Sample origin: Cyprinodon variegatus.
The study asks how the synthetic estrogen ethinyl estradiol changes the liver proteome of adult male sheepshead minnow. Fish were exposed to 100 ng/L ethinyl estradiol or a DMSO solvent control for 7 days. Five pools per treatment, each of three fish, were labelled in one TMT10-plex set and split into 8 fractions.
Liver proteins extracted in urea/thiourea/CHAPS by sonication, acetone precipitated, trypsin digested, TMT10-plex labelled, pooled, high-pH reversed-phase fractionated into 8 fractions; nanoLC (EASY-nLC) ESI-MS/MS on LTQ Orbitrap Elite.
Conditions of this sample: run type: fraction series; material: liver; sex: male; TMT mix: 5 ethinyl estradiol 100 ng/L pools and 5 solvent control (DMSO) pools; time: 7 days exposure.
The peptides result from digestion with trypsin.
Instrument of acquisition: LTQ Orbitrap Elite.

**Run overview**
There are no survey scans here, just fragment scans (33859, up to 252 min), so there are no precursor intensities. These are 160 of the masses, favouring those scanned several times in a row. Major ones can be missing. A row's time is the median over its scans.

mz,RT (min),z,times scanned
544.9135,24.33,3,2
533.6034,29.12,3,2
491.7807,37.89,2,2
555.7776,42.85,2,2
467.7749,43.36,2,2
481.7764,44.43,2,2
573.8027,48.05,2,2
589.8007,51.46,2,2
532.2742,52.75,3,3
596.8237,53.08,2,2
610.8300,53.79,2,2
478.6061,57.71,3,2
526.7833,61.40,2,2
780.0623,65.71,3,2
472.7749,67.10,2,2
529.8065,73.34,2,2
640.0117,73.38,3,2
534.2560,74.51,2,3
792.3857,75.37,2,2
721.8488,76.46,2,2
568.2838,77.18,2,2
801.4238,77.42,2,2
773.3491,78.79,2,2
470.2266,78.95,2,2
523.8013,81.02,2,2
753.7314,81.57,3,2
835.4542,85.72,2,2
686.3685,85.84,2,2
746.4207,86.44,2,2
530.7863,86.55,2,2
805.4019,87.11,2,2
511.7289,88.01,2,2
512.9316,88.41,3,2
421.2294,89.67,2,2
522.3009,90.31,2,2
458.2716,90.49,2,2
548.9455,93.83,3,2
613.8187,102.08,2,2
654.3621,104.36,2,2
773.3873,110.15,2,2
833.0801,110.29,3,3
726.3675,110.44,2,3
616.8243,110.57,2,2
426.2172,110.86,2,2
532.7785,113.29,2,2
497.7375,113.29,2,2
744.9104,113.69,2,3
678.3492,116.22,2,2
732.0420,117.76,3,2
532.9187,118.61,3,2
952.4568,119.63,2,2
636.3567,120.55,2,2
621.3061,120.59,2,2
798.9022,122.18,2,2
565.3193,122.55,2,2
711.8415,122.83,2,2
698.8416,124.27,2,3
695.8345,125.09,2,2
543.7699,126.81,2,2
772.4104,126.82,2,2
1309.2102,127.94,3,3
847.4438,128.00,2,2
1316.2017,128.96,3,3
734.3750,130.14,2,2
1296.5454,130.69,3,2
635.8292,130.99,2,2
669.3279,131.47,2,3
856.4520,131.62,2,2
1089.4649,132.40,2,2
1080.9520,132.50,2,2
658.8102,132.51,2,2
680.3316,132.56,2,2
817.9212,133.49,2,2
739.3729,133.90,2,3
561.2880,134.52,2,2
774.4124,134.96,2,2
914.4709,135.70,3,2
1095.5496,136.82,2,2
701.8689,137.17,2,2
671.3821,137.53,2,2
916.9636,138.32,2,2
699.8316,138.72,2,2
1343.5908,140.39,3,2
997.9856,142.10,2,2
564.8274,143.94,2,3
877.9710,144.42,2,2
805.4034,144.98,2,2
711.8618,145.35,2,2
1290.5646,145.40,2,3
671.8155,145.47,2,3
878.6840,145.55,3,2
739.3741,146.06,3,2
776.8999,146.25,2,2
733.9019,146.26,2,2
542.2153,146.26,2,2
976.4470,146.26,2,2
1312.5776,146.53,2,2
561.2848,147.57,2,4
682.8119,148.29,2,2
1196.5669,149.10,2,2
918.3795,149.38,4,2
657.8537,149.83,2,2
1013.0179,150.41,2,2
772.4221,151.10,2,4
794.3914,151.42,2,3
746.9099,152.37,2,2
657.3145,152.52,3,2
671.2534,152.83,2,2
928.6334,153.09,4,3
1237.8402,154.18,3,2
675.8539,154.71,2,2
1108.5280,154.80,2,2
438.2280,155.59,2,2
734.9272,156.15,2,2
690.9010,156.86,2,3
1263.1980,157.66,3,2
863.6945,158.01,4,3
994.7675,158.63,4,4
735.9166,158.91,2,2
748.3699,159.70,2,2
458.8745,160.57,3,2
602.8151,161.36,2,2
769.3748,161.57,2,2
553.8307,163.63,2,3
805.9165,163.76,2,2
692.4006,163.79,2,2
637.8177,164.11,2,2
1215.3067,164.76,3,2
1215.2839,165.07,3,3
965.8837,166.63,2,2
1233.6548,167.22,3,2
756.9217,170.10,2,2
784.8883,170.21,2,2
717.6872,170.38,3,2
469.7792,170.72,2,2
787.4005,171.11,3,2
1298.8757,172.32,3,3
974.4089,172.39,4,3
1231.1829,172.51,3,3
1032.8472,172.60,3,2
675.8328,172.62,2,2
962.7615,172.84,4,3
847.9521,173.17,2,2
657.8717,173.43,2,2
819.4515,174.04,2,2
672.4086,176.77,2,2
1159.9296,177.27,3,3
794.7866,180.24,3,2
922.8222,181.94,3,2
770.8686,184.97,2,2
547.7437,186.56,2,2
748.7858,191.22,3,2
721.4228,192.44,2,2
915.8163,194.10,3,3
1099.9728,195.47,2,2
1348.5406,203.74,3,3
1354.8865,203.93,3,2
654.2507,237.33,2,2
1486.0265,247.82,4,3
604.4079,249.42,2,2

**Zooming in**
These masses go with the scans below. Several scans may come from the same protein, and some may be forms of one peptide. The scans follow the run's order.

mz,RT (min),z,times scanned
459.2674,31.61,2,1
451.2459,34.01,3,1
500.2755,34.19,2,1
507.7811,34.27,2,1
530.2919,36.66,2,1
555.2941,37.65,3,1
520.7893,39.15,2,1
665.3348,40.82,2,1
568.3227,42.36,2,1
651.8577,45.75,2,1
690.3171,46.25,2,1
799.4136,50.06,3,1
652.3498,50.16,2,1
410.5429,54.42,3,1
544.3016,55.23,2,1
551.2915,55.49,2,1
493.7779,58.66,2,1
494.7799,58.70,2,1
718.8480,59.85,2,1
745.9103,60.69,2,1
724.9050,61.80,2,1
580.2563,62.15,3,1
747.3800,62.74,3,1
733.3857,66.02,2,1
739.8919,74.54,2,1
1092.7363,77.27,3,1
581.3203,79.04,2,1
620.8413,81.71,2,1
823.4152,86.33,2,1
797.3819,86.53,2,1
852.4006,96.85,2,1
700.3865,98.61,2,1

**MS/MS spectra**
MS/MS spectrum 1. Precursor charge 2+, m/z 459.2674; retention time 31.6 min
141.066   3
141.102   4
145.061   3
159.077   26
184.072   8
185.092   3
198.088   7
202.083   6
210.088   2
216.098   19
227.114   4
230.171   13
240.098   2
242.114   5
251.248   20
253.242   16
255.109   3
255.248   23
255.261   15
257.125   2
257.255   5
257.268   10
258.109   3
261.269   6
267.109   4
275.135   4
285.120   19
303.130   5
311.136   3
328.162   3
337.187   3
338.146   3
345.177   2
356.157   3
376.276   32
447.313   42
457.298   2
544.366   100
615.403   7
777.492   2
Best candidate: TGGSAPAK[+229.1629]
Probability correct: 99%
Identified fragments:
- b2-H2O+, 141.066
- internal-GS, 145.061
- b2+, 159.077
- internal-GGS-H2O, 184.072
- b3-H2O+, 198.088
- internal-GGS, 202.083
- b3+, 216.098
- tag ion, 230.171
- a4+, 275.135
- b4-H2O+, 285.120
- b4+, 303.130
- b5-H2O+, 356.157
- y1+, 376.276
- y2+, 447.313
- y3+, 544.366
- y4+, 615.403

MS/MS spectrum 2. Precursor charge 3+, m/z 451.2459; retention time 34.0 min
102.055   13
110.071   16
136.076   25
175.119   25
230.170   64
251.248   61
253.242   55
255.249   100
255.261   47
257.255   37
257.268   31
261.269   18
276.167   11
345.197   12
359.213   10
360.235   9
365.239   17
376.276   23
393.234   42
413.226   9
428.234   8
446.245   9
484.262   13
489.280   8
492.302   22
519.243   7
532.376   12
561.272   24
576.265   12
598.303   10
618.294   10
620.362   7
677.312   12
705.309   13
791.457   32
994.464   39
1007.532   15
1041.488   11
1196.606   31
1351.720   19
Best candidate: [+229.1629]-DTDGSDRK[+229.1629]
Probability correct: 99%
Identified fragments:
- tag ion, 230.170
- b1+, 345.197
- y1+, 376.276
- b2-H2O+, 428.234
- b2+, 446.245
- y2+, 532.376
- b3+, 561.272
- b4+, 618.294
- y5+, 791.457
- y7+, 1007.532
- parent+, 1351.720

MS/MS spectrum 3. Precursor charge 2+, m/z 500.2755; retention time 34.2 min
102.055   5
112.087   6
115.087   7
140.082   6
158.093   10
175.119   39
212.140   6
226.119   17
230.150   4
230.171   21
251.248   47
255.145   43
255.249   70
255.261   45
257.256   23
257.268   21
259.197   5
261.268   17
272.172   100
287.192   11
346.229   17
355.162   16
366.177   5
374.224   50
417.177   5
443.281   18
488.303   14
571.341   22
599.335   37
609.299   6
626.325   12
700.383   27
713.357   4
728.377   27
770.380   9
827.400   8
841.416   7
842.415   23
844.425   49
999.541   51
Best candidate: [+229.1629]-GSPQEPR
Probability correct: 98%
Identified fragments:
- immonium E, 102.055
- immonium R-NH3, 112.087
- y1-NH3+, 158.093
- y1+, 175.119
- internal-PQ, 226.119
- tag ion, 230.171
- y2-NH3+, 255.145
- a1+, 259.197
- y2+, 272.172
- b1+, 287.192
- a2+, 346.229
- internal-PQE, 355.162
- b2+, 374.224
- a3+, 443.281
- a4+, 571.341
- b4+, 599.335
- y5-NH3+, 609.299
- y5+, 626.325
- a5+, 700.383
- y6+, 713.357
- b5+, 728.377
- parent+, 999.541

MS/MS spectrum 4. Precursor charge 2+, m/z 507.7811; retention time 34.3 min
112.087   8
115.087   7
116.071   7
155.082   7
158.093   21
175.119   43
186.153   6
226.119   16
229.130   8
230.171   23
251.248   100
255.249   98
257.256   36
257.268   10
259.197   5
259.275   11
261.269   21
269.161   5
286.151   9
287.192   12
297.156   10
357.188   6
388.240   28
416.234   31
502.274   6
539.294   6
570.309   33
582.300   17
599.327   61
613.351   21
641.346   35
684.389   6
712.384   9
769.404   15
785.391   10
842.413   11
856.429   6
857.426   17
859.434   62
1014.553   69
Best candidate: [+229.1629]-GEPGAAGAR
Probability correct: 99%
Identified fragments:
- immonium R-NH3, 112.087
- y1-NH3+, 158.093
- y1+, 175.119
- internal-PGA, 226.119
- y2-NH3+, 229.130
- tag ion, 230.171
- a1+, 259.197
- y3-NH3+, 286.151
- b1+, 287.192
- internal-PGAA, 297.156
- y4-NH3+, 357.188
- a2+, 388.240
- b2+, 416.234
- y6+, 502.274
- b4+, 570.309
- y7-NH3+, 582.300
- y7+, 599.327
- a5+, 613.351
- b5+, 641.346
- a6+, 684.389
- b6+, 712.384
- b7+, 769.404
- parent+, 1014.553

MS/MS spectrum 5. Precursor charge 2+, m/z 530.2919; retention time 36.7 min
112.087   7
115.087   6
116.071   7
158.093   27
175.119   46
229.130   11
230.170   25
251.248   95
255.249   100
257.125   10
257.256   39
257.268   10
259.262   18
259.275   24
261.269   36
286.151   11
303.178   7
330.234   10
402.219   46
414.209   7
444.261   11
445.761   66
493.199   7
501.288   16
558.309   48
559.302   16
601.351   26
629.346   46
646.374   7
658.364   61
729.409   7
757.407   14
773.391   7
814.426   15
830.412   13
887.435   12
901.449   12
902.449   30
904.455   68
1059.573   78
Best candidate: [+229.1629]-GDVGAQGAR
Probability correct: 99%
Identified fragments:
- immonium R-NH3, 112.087
- y1-NH3+, 158.093
- y1+, 175.119
- y2-NH3+, 229.130
- tag ion, 230.170
- internal-GAQ, 257.125
- y3-NH3+, 286.151
- y3+, 303.178
- b2+, 402.219
- y4-NH3+, 414.209
- b3+, 501.288
- b4+, 558.309
- a5+, 601.351
- b5+, 629.346
- y7+, 658.364
- a6+, 729.409
- b6+, 757.407
- y8+, 773.391
- b7+, 814.426
- parent+, 1059.573

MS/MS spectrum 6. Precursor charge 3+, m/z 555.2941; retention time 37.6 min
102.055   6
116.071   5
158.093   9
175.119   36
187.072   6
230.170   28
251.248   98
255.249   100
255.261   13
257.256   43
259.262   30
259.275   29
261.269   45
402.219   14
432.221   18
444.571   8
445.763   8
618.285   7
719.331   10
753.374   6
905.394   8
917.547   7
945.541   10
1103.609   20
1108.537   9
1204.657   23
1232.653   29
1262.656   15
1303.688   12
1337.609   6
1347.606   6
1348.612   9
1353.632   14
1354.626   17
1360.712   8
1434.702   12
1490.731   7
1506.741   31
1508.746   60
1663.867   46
Best candidate: [+229.1629]-GDK[+229.1629]GETGEAGER
Probability correct: 99%
Identified fragments:
- immonium E, 102.055
- y1-NH3+, 158.093
- y1+, 175.119
- tag ion, 230.170
- b2+, 402.219
- y4+, 432.221
- y6+, 618.285
- y7+, 719.331
- y9+, 905.394
- a5+, 917.547
- b5+, 945.541
- b7+, 1103.609
- a8+, 1204.657
- b8+, 1232.653
- y10+, 1262.656
- b9+, 1303.688
- b10+, 1360.712
- parent+, 1663.867

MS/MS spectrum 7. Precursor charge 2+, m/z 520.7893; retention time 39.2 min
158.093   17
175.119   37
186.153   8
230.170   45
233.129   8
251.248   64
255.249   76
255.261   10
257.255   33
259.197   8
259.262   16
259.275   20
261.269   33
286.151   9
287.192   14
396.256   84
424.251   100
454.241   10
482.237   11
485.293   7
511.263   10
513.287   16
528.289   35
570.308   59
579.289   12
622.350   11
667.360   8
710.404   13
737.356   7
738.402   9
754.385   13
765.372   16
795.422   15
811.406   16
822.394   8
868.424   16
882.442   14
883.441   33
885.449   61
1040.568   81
Best candidate: [+229.1629]-GPEGPAGAR
Probability correct: 99%
Identified fragments:
- y1-NH3+, 158.093
- y1+, 175.119
- tag ion, 230.170
- a1+, 259.197
- y3-NH3+, 286.151
- b1+, 287.192
- y5-NH3+, 454.241
- a3+, 485.293
- y6-NH3+, 511.263
- b3+, 513.287
- y6+, 528.289
- b4+, 570.308
- b5+, 667.360
- a6+, 710.404
- y8-NH3+, 737.356
- b6+, 738.402
- y8+, 754.385
- b7+, 795.422
- parent+, 1040.568

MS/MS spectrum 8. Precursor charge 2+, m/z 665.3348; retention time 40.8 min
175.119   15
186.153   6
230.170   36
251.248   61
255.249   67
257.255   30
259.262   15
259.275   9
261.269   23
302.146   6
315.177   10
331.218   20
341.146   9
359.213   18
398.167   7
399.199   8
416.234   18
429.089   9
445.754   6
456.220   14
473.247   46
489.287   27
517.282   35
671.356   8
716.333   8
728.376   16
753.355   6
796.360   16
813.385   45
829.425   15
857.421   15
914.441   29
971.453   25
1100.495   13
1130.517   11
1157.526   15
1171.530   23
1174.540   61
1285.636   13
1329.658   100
Best candidate: [+229.1629]-EGTPGGEGPSGR
Probability correct: 99%
Identified fragments:
- y1+, 175.119
- tag ion, 230.170
- y3-NH3+, 302.146
- a1+, 331.218
- internal-PGGE, 341.146
- b1+, 359.213
- internal-PGGEG, 398.167
- y4-NH3+, 399.199
- b2+, 416.234
- y5-NH3+, 456.220
- y5+, 473.247
- a3+, 489.287
- b3+, 517.282
- b5+, 671.356
- y8+, 716.333
- b6+, 728.376
- y9-NH3+, 796.360
- y9+, 813.385
- a7+, 829.425
- b7+, 857.421
- b8+, 914.441
- y11+, 971.453
- parent+, 1329.658

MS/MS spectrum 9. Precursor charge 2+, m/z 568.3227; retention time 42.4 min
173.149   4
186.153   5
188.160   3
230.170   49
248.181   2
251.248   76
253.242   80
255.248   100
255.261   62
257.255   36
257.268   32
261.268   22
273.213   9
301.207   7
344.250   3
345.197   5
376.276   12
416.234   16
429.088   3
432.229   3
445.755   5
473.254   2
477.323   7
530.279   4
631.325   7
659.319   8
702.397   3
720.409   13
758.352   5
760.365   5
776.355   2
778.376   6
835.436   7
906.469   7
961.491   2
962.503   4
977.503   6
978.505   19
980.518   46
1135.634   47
Best candidate: [+229.1629]-ADGGETK[+229.1629]
Probability correct: 90%
Identified fragments:
- tag ion, 230.170
- a1+, 273.213
- b1+, 301.207
- y1+, 376.276
- b2+, 416.234
- b3+, 473.254
- y2+, 477.323
- b4+, 530.279
- a5+, 631.325
- b5+, 659.319
- y5-H2O+, 702.397
- y5+, 720.409
- b6+, 760.365
- y6+, 835.436
- parent+, 1135.634

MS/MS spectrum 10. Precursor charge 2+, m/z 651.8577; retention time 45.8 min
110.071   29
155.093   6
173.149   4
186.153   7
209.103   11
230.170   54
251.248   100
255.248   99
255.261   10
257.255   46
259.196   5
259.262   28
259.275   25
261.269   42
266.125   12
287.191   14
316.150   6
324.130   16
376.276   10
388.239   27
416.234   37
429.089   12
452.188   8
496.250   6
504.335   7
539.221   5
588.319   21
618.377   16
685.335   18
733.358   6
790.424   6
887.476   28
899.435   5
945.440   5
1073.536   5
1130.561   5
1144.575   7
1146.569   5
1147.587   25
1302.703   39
Best candidate: [+229.1629]-GEPGDNGAK[+229.1629]
Probability correct: 99%
Identified fragments:
- tag ion, 230.170
- a1+, 259.196
- b1+, 287.191
- y1+, 376.276
- a2+, 388.239
- b2+, 416.234
- y3+, 504.335
- y4+, 618.377
- b5+, 685.335
- y6+, 790.424
- y7+, 887.476
- parent+, 1302.703

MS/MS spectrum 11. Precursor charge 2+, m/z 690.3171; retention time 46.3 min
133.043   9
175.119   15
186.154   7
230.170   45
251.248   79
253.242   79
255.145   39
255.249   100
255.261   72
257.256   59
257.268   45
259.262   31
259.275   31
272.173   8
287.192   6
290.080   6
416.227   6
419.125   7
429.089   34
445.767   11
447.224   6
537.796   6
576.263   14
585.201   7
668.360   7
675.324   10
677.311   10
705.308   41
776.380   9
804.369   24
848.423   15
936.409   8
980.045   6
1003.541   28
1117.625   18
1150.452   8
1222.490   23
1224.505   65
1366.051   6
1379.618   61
Best candidate: [+229.1629]-GC[+57.0215]EEVC[+57.0215]GSPR
Probability correct: 99%
Identified fragments:
- immonium C(cam), 133.043
- y1+, 175.119
- tag ion, 230.170
- y2-NH3+, 255.145
- y2+, 272.173
- b1+, 287.192
- y4+, 416.227
- b2+, 447.224
- b3+, 576.263
- y6+, 675.324
- a4+, 677.311
- b4+, 705.308
- a5+, 776.380
- b5+, 804.369
- parent+, 1379.618

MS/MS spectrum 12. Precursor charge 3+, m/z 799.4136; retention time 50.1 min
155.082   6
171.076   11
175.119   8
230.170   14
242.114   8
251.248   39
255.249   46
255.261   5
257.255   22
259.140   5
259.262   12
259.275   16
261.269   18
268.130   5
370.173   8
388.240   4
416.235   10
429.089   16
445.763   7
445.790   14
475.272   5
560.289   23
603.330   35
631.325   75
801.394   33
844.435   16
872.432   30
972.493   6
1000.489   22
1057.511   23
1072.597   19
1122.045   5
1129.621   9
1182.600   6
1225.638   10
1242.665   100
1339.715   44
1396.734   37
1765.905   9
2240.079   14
Best candidate: [+229.1629]-GESGAP[+15.9949]GAQGPP[+15.9949]GPAGEEGK[+229.1629]R
Probability correct: 75%
Identified fragments:
- internal-GP, 155.082
- internal-P[+15.9949]G, 171.076
- y1+, 175.119
- tag ion, 230.170
- internal-GAP[+15.9949], 242.114
- internal-GPP[+15.9949], 268.130
- internal-P[+15.9949]GAQ, 370.173
- a2+, 388.240
- b2+, 416.235
- a3+, 475.272
- b4+, 560.289
- a5+, 603.330
- b5+, 631.325
- b7+, 801.394
- a8+, 844.435
- b8+, 872.432
- a9+, 972.493
- b9+, 1000.489
- b10+, 1057.511
- y8+, 1072.597
- y9+, 1129.621
- y10-NH3+, 1225.638
- y10+, 1242.665
- y11+, 1339.715
- y12+, 1396.734
- y16+, 1765.905

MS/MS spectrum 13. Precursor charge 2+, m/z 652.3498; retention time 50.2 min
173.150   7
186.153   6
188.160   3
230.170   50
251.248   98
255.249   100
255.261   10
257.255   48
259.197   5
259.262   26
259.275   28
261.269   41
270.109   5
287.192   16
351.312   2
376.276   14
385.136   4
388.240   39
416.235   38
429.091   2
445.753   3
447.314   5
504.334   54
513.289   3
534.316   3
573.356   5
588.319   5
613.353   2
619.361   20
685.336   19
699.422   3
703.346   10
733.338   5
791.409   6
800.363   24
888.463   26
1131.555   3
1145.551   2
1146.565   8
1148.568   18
Relative to scan 10, this peptide measures about 0.98 Da heavier. Shared peaks include scan 10's b1+, b2+, b5+, y1+ and y3+. Shifted by that mass: that scan's y4+ to 619.361, y6+ to 791.409, y7+ to 888.463.
Best candidate: [+229.1629]-GEPGDN[+0.9840]GAK[+229.1629]
Probability correct: 99%
Identified fragments:
- tag ion, 230.170
- a1+, 259.197
- internal-PGD, 270.109
- b1+, 287.192
- y1+, 376.276
- internal-PGDN[+0.9840], 385.136
- a2+, 388.240
- b2+, 416.235
- y2+, 447.314
- y3+, 504.334
- b3+, 513.289
- y4+, 619.361
- b5+, 685.336
- y6+, 791.409
- b6+, 800.363
- y7+, 888.463

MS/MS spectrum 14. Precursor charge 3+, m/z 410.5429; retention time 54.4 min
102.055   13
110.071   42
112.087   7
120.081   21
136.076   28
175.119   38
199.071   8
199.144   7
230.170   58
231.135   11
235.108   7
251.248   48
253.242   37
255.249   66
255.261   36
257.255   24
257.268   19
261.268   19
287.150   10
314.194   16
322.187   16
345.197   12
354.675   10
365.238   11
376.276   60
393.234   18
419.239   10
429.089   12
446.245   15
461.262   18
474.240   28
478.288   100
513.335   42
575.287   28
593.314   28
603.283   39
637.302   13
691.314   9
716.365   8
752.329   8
Best candidate: [+229.1629]-YEN[+0.9840]DFRR
Probability correct: 99%
Identified fragments:
- immonium E, 102.055
- immonium R-NH3, 112.087
- immonium F, 120.081
- immonium Y, 136.076
- y1+, 175.119
- tag ion, 230.170
- y3-NH3++, 231.135
- y2-NH3+, 314.194
- y5++, 354.675
- a1+, 365.238
- b1+, 393.234
- y3-NH3+, 461.262
- y3+, 478.288
- y4+, 593.314
- b3+, 637.302
- y5-NH3+, 691.314
- b4+, 752.329

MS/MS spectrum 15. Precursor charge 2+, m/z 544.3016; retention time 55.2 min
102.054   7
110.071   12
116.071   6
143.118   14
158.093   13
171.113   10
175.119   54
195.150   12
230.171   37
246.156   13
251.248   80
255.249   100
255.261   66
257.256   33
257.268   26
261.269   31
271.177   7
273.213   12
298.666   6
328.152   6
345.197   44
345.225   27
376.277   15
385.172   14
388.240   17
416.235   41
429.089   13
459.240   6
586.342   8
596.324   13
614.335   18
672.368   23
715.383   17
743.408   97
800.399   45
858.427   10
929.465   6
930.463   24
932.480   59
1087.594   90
Best candidate: [+229.1629]-DAPTEGIR
Probability correct: 99%
Identified fragments:
- immonium E, 102.054
- y1-NH3+, 158.093
- y1+, 175.119
- tag ion, 230.171
- y2-NH3+, 271.177
- internal-PTE, 328.152
- b1+, 345.197
- y3+, 345.225
- internal-PTEG, 385.172
- a2+, 388.240
- b2+, 416.235
- a4+, 586.342
- b4-H2O+, 596.324
- b4+, 614.335
- y6+, 672.368
- y7+, 743.408
- b6+, 800.399
- parent+, 1087.594

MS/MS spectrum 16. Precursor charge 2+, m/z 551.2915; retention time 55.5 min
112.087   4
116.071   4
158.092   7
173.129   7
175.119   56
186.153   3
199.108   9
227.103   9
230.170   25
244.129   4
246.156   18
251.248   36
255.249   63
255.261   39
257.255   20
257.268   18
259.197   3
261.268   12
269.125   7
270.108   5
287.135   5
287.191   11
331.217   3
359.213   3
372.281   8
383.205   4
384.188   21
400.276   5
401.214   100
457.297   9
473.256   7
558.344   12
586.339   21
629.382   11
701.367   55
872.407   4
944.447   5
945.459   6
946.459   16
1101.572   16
Best candidate: [+229.1629]-GLGEDPER
Probability correct: 99%
Identified fragments:
- immonium R-NH3, 112.087
- y1-NH3+, 158.092
- y1+, 175.119
- internal-PE-CO, 199.108
- internal-PE, 227.103
- tag ion, 230.170
- a1+, 259.197
- y2-NH3+, 287.135
- b1+, 287.191
- a2+, 372.281
- y3-H2O+, 383.205
- y3-NH3+, 384.188
- b2+, 400.276
- y3+, 401.214
- b3+, 457.297
- a4+, 558.344
- b4+, 586.339
- b5+, 701.367
- parent+, 1101.572

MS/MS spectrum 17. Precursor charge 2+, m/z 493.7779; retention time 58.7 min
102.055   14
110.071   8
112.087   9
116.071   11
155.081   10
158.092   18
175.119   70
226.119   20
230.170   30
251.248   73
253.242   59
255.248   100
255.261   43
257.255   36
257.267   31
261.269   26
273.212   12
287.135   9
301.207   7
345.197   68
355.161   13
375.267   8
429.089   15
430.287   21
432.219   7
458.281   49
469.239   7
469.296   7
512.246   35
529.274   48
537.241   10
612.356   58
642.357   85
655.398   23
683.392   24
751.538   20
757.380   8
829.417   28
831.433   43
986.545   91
Best candidate: [+229.1629]-DLPGAER
Probability correct: 99%
Identified fragments:
- immonium E, 102.055
- immonium R-NH3, 112.087
- y1-NH3+, 158.092
- y1+, 175.119
- internal-PGA, 226.119
- tag ion, 230.170
- y2-NH3+, 287.135
- b1+, 345.197
- internal-PGAE, 355.161
- a2+, 430.287
- y4+, 432.219
- b2+, 458.281
- y5-NH3+, 512.246
- y5+, 529.274
- b4+, 612.356
- y6+, 642.357
- a5+, 655.398
- b5+, 683.392
- parent+, 986.545

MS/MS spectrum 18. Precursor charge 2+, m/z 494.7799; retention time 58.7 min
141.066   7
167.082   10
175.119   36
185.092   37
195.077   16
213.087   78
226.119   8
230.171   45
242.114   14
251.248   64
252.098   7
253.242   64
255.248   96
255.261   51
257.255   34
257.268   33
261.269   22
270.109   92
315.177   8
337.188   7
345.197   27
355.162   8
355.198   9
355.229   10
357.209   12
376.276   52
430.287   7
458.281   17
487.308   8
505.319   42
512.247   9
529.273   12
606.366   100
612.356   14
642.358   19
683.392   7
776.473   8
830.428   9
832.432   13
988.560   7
Best candidate: [+229.1629]-DLPGAER via the M+2 peak
Probability correct: 85%
Identified fragments:
- y1+, 175.119
- tag ion, 230.171
- b1+, 345.197
- a2+, 430.287
- b2+, 458.281
- y5-NH3+, 512.247
- y5+, 529.273
- b4+, 612.356
- y6+, 642.358
- b5+, 683.392

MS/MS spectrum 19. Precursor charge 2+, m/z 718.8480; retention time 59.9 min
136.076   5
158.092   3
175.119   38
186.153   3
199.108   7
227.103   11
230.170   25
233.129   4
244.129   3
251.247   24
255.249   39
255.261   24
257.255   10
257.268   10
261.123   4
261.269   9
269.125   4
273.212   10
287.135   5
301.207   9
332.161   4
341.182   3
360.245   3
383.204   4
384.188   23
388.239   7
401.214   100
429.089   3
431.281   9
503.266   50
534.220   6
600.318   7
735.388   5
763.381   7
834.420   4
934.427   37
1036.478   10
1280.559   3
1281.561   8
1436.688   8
Best candidate: [+229.1629]-ASDPYASDPER
Probability correct: 99%
Identified fragments:
- immonium Y, 136.076
- y1-NH3+, 158.092
- y1+, 175.119
- internal-PE-CO, 199.108
- internal-PE, 227.103
- tag ion, 230.170
- internal-PY-CO, 233.129
- internal-PY, 261.123
- a1+, 273.212
- y2-NH3+, 287.135
- b1+, 301.207
- internal-PYA, 332.161
- a2+, 360.245
- y3-H2O+, 383.204
- y3-NH3+, 384.188
- b2+, 388.239
- y3+, 401.214
- b3+, 503.266
- internal-PYASD, 534.220
- b4+, 600.318
- a5+, 735.388
- b5+, 763.381
- b6+, 834.420
- y8+, 934.427
- b8+, 1036.478
- parent+, 1436.688

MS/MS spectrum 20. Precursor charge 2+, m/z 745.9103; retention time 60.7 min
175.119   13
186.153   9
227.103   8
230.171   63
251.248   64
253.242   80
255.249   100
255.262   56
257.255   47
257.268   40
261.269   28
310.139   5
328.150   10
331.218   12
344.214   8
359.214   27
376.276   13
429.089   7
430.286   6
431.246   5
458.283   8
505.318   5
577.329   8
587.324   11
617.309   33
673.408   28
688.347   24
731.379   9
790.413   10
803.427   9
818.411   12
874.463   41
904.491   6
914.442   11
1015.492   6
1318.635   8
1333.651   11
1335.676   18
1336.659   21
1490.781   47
Best candidate: [+229.1629]-EVESGSPAEK[+229.1629]
Probability correct: 90%
Identified fragments:
- tag ion, 230.171
- a1+, 331.218
- b1+, 359.214
- y1+, 376.276
- a2+, 430.286
- b2+, 458.283
- y2+, 505.318
- b3+, 587.324
- y4+, 673.408
- b5+, 731.379
- a6+, 790.413
- b6+, 818.411
- y7+, 904.491
Probable co-eluting peptide: [+229.1629]-NSADAPETITSR (2+), giving y1+ 175.119, b2+ 431.246, y5+ 577.329, b4+ 617.309, b5+ 688.347, y7+ 803.427, y8+ 874.463, b7+ 914.442, b8+ 1015.492

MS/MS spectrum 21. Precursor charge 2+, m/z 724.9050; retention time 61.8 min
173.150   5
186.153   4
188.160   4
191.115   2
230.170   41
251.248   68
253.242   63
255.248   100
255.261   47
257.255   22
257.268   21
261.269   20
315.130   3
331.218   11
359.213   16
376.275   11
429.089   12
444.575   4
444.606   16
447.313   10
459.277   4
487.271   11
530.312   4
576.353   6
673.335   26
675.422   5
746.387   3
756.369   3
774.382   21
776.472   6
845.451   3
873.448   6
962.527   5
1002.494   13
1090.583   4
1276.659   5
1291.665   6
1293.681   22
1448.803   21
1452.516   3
Best candidate: [+229.1629]-EQAN[+0.9840]TVEAK[+229.1629]
Probability correct: 98%
Identified fragments:
- tag ion, 230.170
- internal-QAN[+0.9840], 315.130
- a1+, 331.218
- b1+, 359.213
- y1+, 376.275
- y2+, 447.313
- a2+, 459.277
- b2+, 487.271
- a3+, 530.312
- y3+, 576.353
- b4+, 673.335
- y4+, 675.422
- a5+, 746.387
- b5-H2O+, 756.369
- b5+, 774.382
- y5+, 776.472
- a6+, 845.451
- b6+, 873.448
- y7+, 962.527
- b7+, 1002.494
- y8+, 1090.583
- parent+, 1448.803

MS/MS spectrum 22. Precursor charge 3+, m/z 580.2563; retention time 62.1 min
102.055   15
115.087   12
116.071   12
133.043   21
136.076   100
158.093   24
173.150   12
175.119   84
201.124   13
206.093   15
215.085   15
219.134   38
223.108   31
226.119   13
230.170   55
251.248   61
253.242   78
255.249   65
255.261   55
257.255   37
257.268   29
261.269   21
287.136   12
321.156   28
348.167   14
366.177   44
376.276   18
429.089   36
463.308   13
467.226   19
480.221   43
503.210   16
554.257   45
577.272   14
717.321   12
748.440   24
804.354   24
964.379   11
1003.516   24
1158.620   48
Best candidate: DLHNPPTC[+57.0215]SYSYER
Probability correct: 99%
Identified fragments:
- immonium E, 102.055
- immonium C(cam), 133.043
- immonium Y, 136.076
- y1-NH3+, 158.093
- y1+, 175.119
- a2+, 201.124
- y2-NH3+, 287.136
- b3-H2O+, 348.167
- b3+, 366.177
- y3+, 467.226
- b4+, 480.221
- b9-NH3++, 503.210
- y4+, 554.257
- b5+, 577.272
- y5+, 717.321
- y6+, 804.354
- y7+, 964.379

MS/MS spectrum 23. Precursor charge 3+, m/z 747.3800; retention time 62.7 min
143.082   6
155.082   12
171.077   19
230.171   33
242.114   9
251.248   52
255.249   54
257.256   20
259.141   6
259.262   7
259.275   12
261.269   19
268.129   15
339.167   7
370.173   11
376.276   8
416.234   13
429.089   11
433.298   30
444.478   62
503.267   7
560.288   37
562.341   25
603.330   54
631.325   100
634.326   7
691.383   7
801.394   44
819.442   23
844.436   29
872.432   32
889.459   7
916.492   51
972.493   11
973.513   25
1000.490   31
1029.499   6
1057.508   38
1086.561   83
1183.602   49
Best candidate: [+229.1629]-GESGAP[+15.9949]GAQGPP[+15.9949]GPAGEEGK[+229.1629]
Probability correct: 75%
Identified fragments:
- internal-P[+15.9949]G-CO, 143.082
- internal-GP, 155.082
- internal-P[+15.9949]G, 171.077
- tag ion, 230.171
- internal-GAP[+15.9949], 242.114
- internal-GPP[+15.9949], 268.129
- internal-P[+15.9949]GPA, 339.167
- internal-P[+15.9949]GAQ, 370.173
- y1+, 376.276
- b2+, 416.234
- y2+, 433.298
- b3+, 503.267
- b4+, 560.288
- y3+, 562.341
- a5+, 603.330
- b5+, 631.325
- y4+, 691.383
- b7+, 801.394
- y6+, 819.442
- a8+, 844.436
- b8+, 872.432
- y7+, 916.492
- a9+, 972.493
- y8+, 973.513
- b9+, 1000.490
- b10+, 1057.508
- y9+, 1086.561

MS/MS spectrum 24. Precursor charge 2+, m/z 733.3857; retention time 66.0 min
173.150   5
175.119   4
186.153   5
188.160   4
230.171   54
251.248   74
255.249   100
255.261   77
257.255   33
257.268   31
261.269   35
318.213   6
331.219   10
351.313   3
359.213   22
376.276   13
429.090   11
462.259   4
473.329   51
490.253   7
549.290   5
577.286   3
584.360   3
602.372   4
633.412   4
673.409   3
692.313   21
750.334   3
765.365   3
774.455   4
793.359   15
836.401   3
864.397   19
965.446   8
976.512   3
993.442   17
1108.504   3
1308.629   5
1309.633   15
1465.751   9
Best candidate: [+229.1629]-EMSDTAEPK[+229.1629]
Probability correct: 99%
Identified fragments:
- tag ion, 230.171
- a1+, 331.219
- b1+, 359.213
- y1+, 376.276
- a2+, 462.259
- y2+, 473.329
- b2+, 490.253
- a3+, 549.290
- b3+, 577.286
- y3-H2O+, 584.360
- y3+, 602.372
- y4+, 673.409
- b4+, 692.313
- a5+, 765.365
- y5+, 774.455
- b5+, 793.359
- a6+, 836.401
- b6+, 864.397
- a7+, 965.446
- y7+, 976.512
- b7+, 993.442

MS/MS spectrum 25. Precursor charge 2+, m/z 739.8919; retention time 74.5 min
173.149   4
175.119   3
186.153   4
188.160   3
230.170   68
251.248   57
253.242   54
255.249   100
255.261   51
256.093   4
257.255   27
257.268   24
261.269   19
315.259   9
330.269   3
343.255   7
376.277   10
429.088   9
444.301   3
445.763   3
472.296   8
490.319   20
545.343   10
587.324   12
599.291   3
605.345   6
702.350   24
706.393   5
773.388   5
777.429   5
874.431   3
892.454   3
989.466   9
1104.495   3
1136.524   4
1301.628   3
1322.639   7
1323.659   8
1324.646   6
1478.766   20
Best candidate: [+229.1629]-LEDDATDNK[+229.1629]
Probability correct: 99%
Identified fragments:
- tag ion, 230.170
- a1+, 315.259
- b1+, 343.255
- y1+, 376.277
- a2+, 444.301
- b2+, 472.296
- y2+, 490.319
- b3+, 587.324
- y3+, 605.345
- b4+, 702.350
- y4+, 706.393
- b5+, 773.388
- y5+, 777.429
- b6+, 874.431
- y6+, 892.454
- b7+, 989.466
- y8+, 1136.524
- parent+, 1478.766

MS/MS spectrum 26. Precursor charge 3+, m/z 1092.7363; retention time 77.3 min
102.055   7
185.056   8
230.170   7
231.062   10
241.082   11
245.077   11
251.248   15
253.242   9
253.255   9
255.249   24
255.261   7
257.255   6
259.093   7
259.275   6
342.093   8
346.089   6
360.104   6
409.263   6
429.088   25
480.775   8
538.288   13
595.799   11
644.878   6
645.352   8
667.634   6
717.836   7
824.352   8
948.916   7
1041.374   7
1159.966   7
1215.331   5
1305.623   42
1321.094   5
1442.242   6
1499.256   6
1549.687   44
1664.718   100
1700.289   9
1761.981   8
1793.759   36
Best candidate: [+229.1629]-K[+229.1629]EEDDDDEDDEEEEEEDDDEDDD
Probability correct: 90%
Identified fragments:
- immonium E, 102.055
- tag ion, 230.170
- y2-H2O+, 231.062
- internal-EE-H2O, 241.082
- internal-ED, 245.077
- internal-EE, 259.093
- internal-EDD-H2O, 342.093
- y3-H2O+, 346.089
- internal-EDD, 360.104
- b4++, 480.775
- b5++, 538.288
- b6++, 595.799
- b8++, 717.836
- b10-NH3++, 824.352
- b7+, 1305.623
- b9+, 1549.687
- b10+, 1664.718
- b11+, 1793.759

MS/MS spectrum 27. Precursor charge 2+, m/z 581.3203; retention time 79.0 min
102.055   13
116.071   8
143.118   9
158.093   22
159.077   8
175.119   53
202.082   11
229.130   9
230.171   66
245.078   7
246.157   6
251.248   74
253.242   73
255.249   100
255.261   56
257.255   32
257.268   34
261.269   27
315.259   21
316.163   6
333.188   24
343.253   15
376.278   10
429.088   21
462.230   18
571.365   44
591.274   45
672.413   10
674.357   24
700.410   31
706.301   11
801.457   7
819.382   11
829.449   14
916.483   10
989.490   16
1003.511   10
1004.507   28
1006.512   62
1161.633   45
Best candidate: [+229.1629]-LLDEESAR
Probability correct: 99%
Identified fragments:
- immonium E, 102.055
- y1-NH3+, 158.093
- y1+, 175.119
- y2-NH3+, 229.130
- tag ion, 230.171
- y2+, 246.157
- a1+, 315.259
- y3-NH3+, 316.163
- y3+, 333.188
- b1+, 343.253
- y4+, 462.230
- b3+, 571.365
- y5+, 591.274
- a4+, 672.413
- b4+, 700.410
- y6+, 706.301
- a5+, 801.457
- y7+, 819.382
- b5+, 829.449
- b6+, 916.483
- parent+, 1161.633

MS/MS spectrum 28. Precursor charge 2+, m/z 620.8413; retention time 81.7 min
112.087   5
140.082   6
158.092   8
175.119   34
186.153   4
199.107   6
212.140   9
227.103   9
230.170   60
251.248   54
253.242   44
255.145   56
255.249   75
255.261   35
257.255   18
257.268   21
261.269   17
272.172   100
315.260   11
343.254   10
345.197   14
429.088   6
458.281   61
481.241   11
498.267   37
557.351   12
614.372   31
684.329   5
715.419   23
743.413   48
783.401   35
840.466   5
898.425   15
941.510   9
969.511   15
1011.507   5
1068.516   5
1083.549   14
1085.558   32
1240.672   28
Best candidate: [+229.1629]-IDVGEPEPR
Probability correct: 99%
Identified fragments:
- immonium R-NH3, 112.087
- y1-NH3+, 158.092
- y1+, 175.119
- internal-EP-CO, 199.107
- internal-EP, 227.103
- tag ion, 230.170
- y2-NH3+, 255.145
- y2+, 272.172
- a1+, 315.260
- b1+, 343.254
- b2+, 458.281
- y4-NH3+, 481.241
- y4+, 498.267
- b3+, 557.351
- b4+, 614.372
- y6+, 684.329
- a5+, 715.419
- b5+, 743.413
- y7+, 783.401
- b6+, 840.466
- y8+, 898.425
- a7+, 941.510
- b7+, 969.511
- parent+, 1240.672

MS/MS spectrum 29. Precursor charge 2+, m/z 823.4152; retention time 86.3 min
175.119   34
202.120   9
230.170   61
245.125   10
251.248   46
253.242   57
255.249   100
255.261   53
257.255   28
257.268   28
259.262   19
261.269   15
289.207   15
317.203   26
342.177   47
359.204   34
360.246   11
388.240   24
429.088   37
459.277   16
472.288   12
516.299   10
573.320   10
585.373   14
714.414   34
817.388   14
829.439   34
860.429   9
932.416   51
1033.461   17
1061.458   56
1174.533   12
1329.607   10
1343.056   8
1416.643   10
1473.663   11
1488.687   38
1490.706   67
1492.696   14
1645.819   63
Best candidate: [+229.1629]-SAAGGEDDELLPSR
Probability correct: 99%
Identified fragments:
- y1+, 175.119
- tag ion, 230.170
- y2-NH3+, 245.125
- a1+, 289.207
- b1+, 317.203
- y3-NH3+, 342.177
- y3+, 359.204
- a2+, 360.246
- b2+, 388.240
- b3+, 459.277
- y4+, 472.288
- b4+, 516.299
- b5+, 573.320
- y5+, 585.373
- y6+, 714.414
- b7+, 817.388
- y7+, 829.439
- b8+, 932.416
- a9+, 1033.461
- b9+, 1061.458
- b10+, 1174.533
- parent+, 1645.819

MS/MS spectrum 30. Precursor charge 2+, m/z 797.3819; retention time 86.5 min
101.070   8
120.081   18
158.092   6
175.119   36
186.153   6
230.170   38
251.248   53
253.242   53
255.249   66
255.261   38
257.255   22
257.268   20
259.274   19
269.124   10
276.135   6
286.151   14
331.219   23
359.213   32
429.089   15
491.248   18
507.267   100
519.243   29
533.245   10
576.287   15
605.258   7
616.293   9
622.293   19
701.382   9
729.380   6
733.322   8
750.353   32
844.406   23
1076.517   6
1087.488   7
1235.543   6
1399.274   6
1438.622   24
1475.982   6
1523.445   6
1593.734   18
Best candidate: [+229.1629]-EC[+57.0215]PLDQN[+0.9840]GFQR
Probability correct: 99%
Identified fragments:
- immonium Q, 101.070
- immonium F, 120.081
- y1-NH3+, 158.092
- y1+, 175.119
- tag ion, 230.170
- internal-FQ, 276.135
- y2-NH3+, 286.151
- a1+, 331.219
- b1+, 359.213
- a2+, 491.248
- y4+, 507.267
- b2+, 519.243
- b3+, 616.293
- y5+, 622.293
- a4+, 701.382
- b4+, 729.380
- y6-NH3+, 733.322
- y6+, 750.353
- b5+, 844.406
- b7+, 1087.488
- y10+, 1235.543

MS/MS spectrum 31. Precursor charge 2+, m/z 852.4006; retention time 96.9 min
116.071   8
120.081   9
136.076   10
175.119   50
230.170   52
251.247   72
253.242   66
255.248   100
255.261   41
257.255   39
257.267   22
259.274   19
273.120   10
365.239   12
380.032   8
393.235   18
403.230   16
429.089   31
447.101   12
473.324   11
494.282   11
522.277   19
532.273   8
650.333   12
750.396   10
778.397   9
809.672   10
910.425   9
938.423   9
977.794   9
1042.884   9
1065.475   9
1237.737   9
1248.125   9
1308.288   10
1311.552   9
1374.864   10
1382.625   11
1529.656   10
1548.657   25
Best candidate: [+229.1629]-YEQQC[+57.0215]FSELDR
Probability correct: 99%
Identified fragments:
- immonium F, 120.081
- immonium Y, 136.076
- y1+, 175.119
- tag ion, 230.170
- y2-NH3+, 273.120
- a1+, 365.239
- b1+, 393.235
- y3+, 403.230
- a2+, 494.282
- b2+, 522.277
- y4+, 532.273
- b3+, 650.333
- a4+, 750.396
- b4+, 778.397
- a5+, 910.425
- b5+, 938.423
- y10+, 1311.552

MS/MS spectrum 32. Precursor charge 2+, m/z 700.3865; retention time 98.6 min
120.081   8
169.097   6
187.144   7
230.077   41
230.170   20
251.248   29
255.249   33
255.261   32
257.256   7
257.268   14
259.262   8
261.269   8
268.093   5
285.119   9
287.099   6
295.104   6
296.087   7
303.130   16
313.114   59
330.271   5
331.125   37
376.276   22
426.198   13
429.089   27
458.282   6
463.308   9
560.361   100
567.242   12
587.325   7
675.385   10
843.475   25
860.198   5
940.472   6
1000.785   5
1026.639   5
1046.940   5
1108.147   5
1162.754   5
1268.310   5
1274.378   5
Best candidate: DNTLLPADPSK[+229.1629]
Probability correct: 99%
Identified fragments:
- internal-PA, 169.097
- b2+, 230.077
- tag ion, 230.170
- a3+, 303.130
- b3-H2O+, 313.114
- b3+, 331.125
- y1+, 376.276
- b4-H2O+, 426.198
- y2+, 463.308
- y3+, 560.361
- y4+, 675.385
- y6+, 843.475

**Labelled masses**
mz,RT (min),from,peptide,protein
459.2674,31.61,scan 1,TGGSAPAK[+229.1629],High mobility group protein B1-like (A0A3Q2CZM1)
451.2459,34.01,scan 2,[+229.1629]-DTDGSDRK[+229.1629],Microtubule-associated protein (A0A3Q2FJ64)
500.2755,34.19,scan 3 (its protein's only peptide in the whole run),[+229.1629]-GSPQEPR,Glutaredoxin 3 (A0A3Q2DER2) (rests on one peptide)
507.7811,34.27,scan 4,[+229.1629]-GEPGAAGAR,"Collagen, type I, alpha 1a (A0A3Q2CSU4)"
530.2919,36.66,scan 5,[+229.1629]-GDVGAQGAR,"Collagen, type I, alpha 1a (A0A3Q2CSU4)"
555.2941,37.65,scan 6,[+229.1629]-GDK[+229.1629]GETGEAGER,"Collagen, type I, alpha 1a (A0A3Q2CSU4)"
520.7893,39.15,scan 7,[+229.1629]-GPEGPAGAR,"Collagen, type I, alpha 1a (A0A3Q2CSU4)"
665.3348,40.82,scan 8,[+229.1629]-EGTPGGEGPSGR,"Collagen, type I, alpha 1a (A0A3Q2CSU4)"
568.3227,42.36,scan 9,[+229.1629]-ADGGETK[+229.1629],Microtubule-associated protein (A0A3Q2FJ64)
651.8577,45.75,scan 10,[+229.1629]-GEPGDNGAK[+229.1629],"Collagen, type I, alpha 1a (A0A3Q2CSU4)"
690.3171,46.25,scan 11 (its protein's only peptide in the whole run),[+229.1629]-GC[+57.0215]EEVC[+57.0215]GSPR,Eukaryotic elongation factor 2 kinase (A0A3Q2DGS5) (rests on one peptide)
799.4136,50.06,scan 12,[+229.1629]-GESGAP[+15.9949]GAQGPP[+15.9949]GPAGEEGK[+229.1629]R (uncertain),"Collagen, type I, alpha 1a (A0A3Q2CSU4), if the peptide is right"
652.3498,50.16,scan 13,[+229.1629]-GEPGDN[+0.9840]GAK[+229.1629],"Collagen, type I, alpha 1a (A0A3Q2CSU4)"
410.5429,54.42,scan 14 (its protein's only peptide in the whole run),[+229.1629]-YEN[+0.9840]DFRR,"1,4-alpha-glucan branching enzyme (A0A3Q2GR33) (rests on one peptide)"
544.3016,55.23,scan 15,[+229.1629]-DAPTEGIR,"5-oxoprolinase, ATP-hydrolysing (A0A3Q2DXQ3)"
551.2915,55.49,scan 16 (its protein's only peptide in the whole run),[+229.1629]-GLGEDPER,GTP cyclohydrolase 1 (A0A3Q2DTT9) (rests on one peptide)
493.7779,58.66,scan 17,[+229.1629]-DLPGAER,Microtubule-associated protein (A0A3Q2FJ64)
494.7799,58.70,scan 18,[+229.1629]-DLPGAER via the M+2 peak,Microtubule-associated protein (A0A3Q2FJ64)
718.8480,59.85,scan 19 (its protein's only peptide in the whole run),[+229.1629]-ASDPYASDPER,Sulfite oxidase (A0A3Q2DM92) (rests on one peptide)
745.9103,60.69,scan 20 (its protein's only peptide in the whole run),[+229.1629]-EVESGSPAEK[+229.1629],NHERF family PDZ scaffold protein 4b (A0A3Q2D772) (rests on one peptide)
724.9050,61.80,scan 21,[+229.1629]-EQAN[+0.9840]TVEAK[+229.1629],Microtubule-associated protein (A0A3Q2FJ64)
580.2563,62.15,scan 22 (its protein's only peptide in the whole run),DLHNPPTC[+57.0215]SYSYER,"Kynurenine/alpha-aminoadipate aminotransferase, mitochondrial (A0A3Q2FW11) (rests on one peptide)"
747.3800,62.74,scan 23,[+229.1629]-GESGAP[+15.9949]GAQGPP[+15.9949]GPAGEEGK[+229.1629] (uncertain),"Collagen, type I, alpha 1a (A0A3Q2CSU4), if the peptide is right"
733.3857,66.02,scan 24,[+229.1629]-EMSDTAEPK[+229.1629],Microtubule-associated protein (A0A3Q2FJ64)
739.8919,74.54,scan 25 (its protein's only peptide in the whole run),[+229.1629]-LEDDATDNK[+229.1629],Dynein cytoplasmic 1 heavy chain 1 (A0A3Q2CCF8) (rests on one peptide)
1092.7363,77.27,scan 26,[+229.1629]-K[+229.1629]EEDDDDEDDEEEEEEDDDEDDD,High mobility group protein B1-like (A0A3Q2CZM1)
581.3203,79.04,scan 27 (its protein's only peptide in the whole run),[+229.1629]-LLDEESAR,Coiled-coil domain containing 124 (A0A3Q2DL47) (rests on one peptide)
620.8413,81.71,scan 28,[+229.1629]-IDVGEPEPR,Tyrosine--tRNA ligase (A0A3Q2FZ91)
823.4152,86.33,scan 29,[+229.1629]-SAAGGEDDELLPSR,Tyrosine--tRNA ligase (A0A3Q2FZ91)
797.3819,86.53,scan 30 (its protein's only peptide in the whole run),[+229.1629]-EC[+57.0215]PLDQN[+0.9840]GFQR,RNA binding motif protein 4.1 (A0A3Q2EG00) (rests on one peptide)
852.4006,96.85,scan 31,[+229.1629]-YEQQC[+57.0215]FSELDR,"5-oxoprolinase, ATP-hydrolysing (A0A3Q2DXQ3)"
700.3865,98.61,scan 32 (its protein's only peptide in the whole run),DNTLLPADPSK[+229.1629],Junctional adhesion molecule A (A0A3Q2EJB5) (rests on one peptide)

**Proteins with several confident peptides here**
- Scans 1 and 26: 2 peptides of High mobility group protein B1-like (A0A3Q2CZM1). These scans cover residues 167-174 and 179-201 of its 201 residues.
- Scans 2, 9, 17, 18, 21 and 24: 5 peptides of Microtubule-associated protein (A0A3Q2FJ64). These scans cover residues 234-241, 915-923, 967-975, 1021-1027 and 1097-1103 of its 1545 residues.
- Scans 4, 5, 6, 7, 8, 10 and 13: 6 peptides of Collagen, type I, alpha 1a (A0A3Q2CSU4). These scans cover residues 337-354, 457-465, 811-819, 999-1010 and 1078-1089 of its 1445 residues. Scans 12 and 23 may belong here too.
- Scans 15 and 31: 2 peptides of 5-oxoprolinase, ATP-hydrolysing (A0A3Q2DXQ3). These scans cover residues 45-52 and 561-571 of its 1311 residues.
- Scans 28 and 29: 2 peptides of Tyrosine--tRNA ligase (A0A3Q2FZ91). These scans cover residues 355-368 and 393-401 of its 529 residues.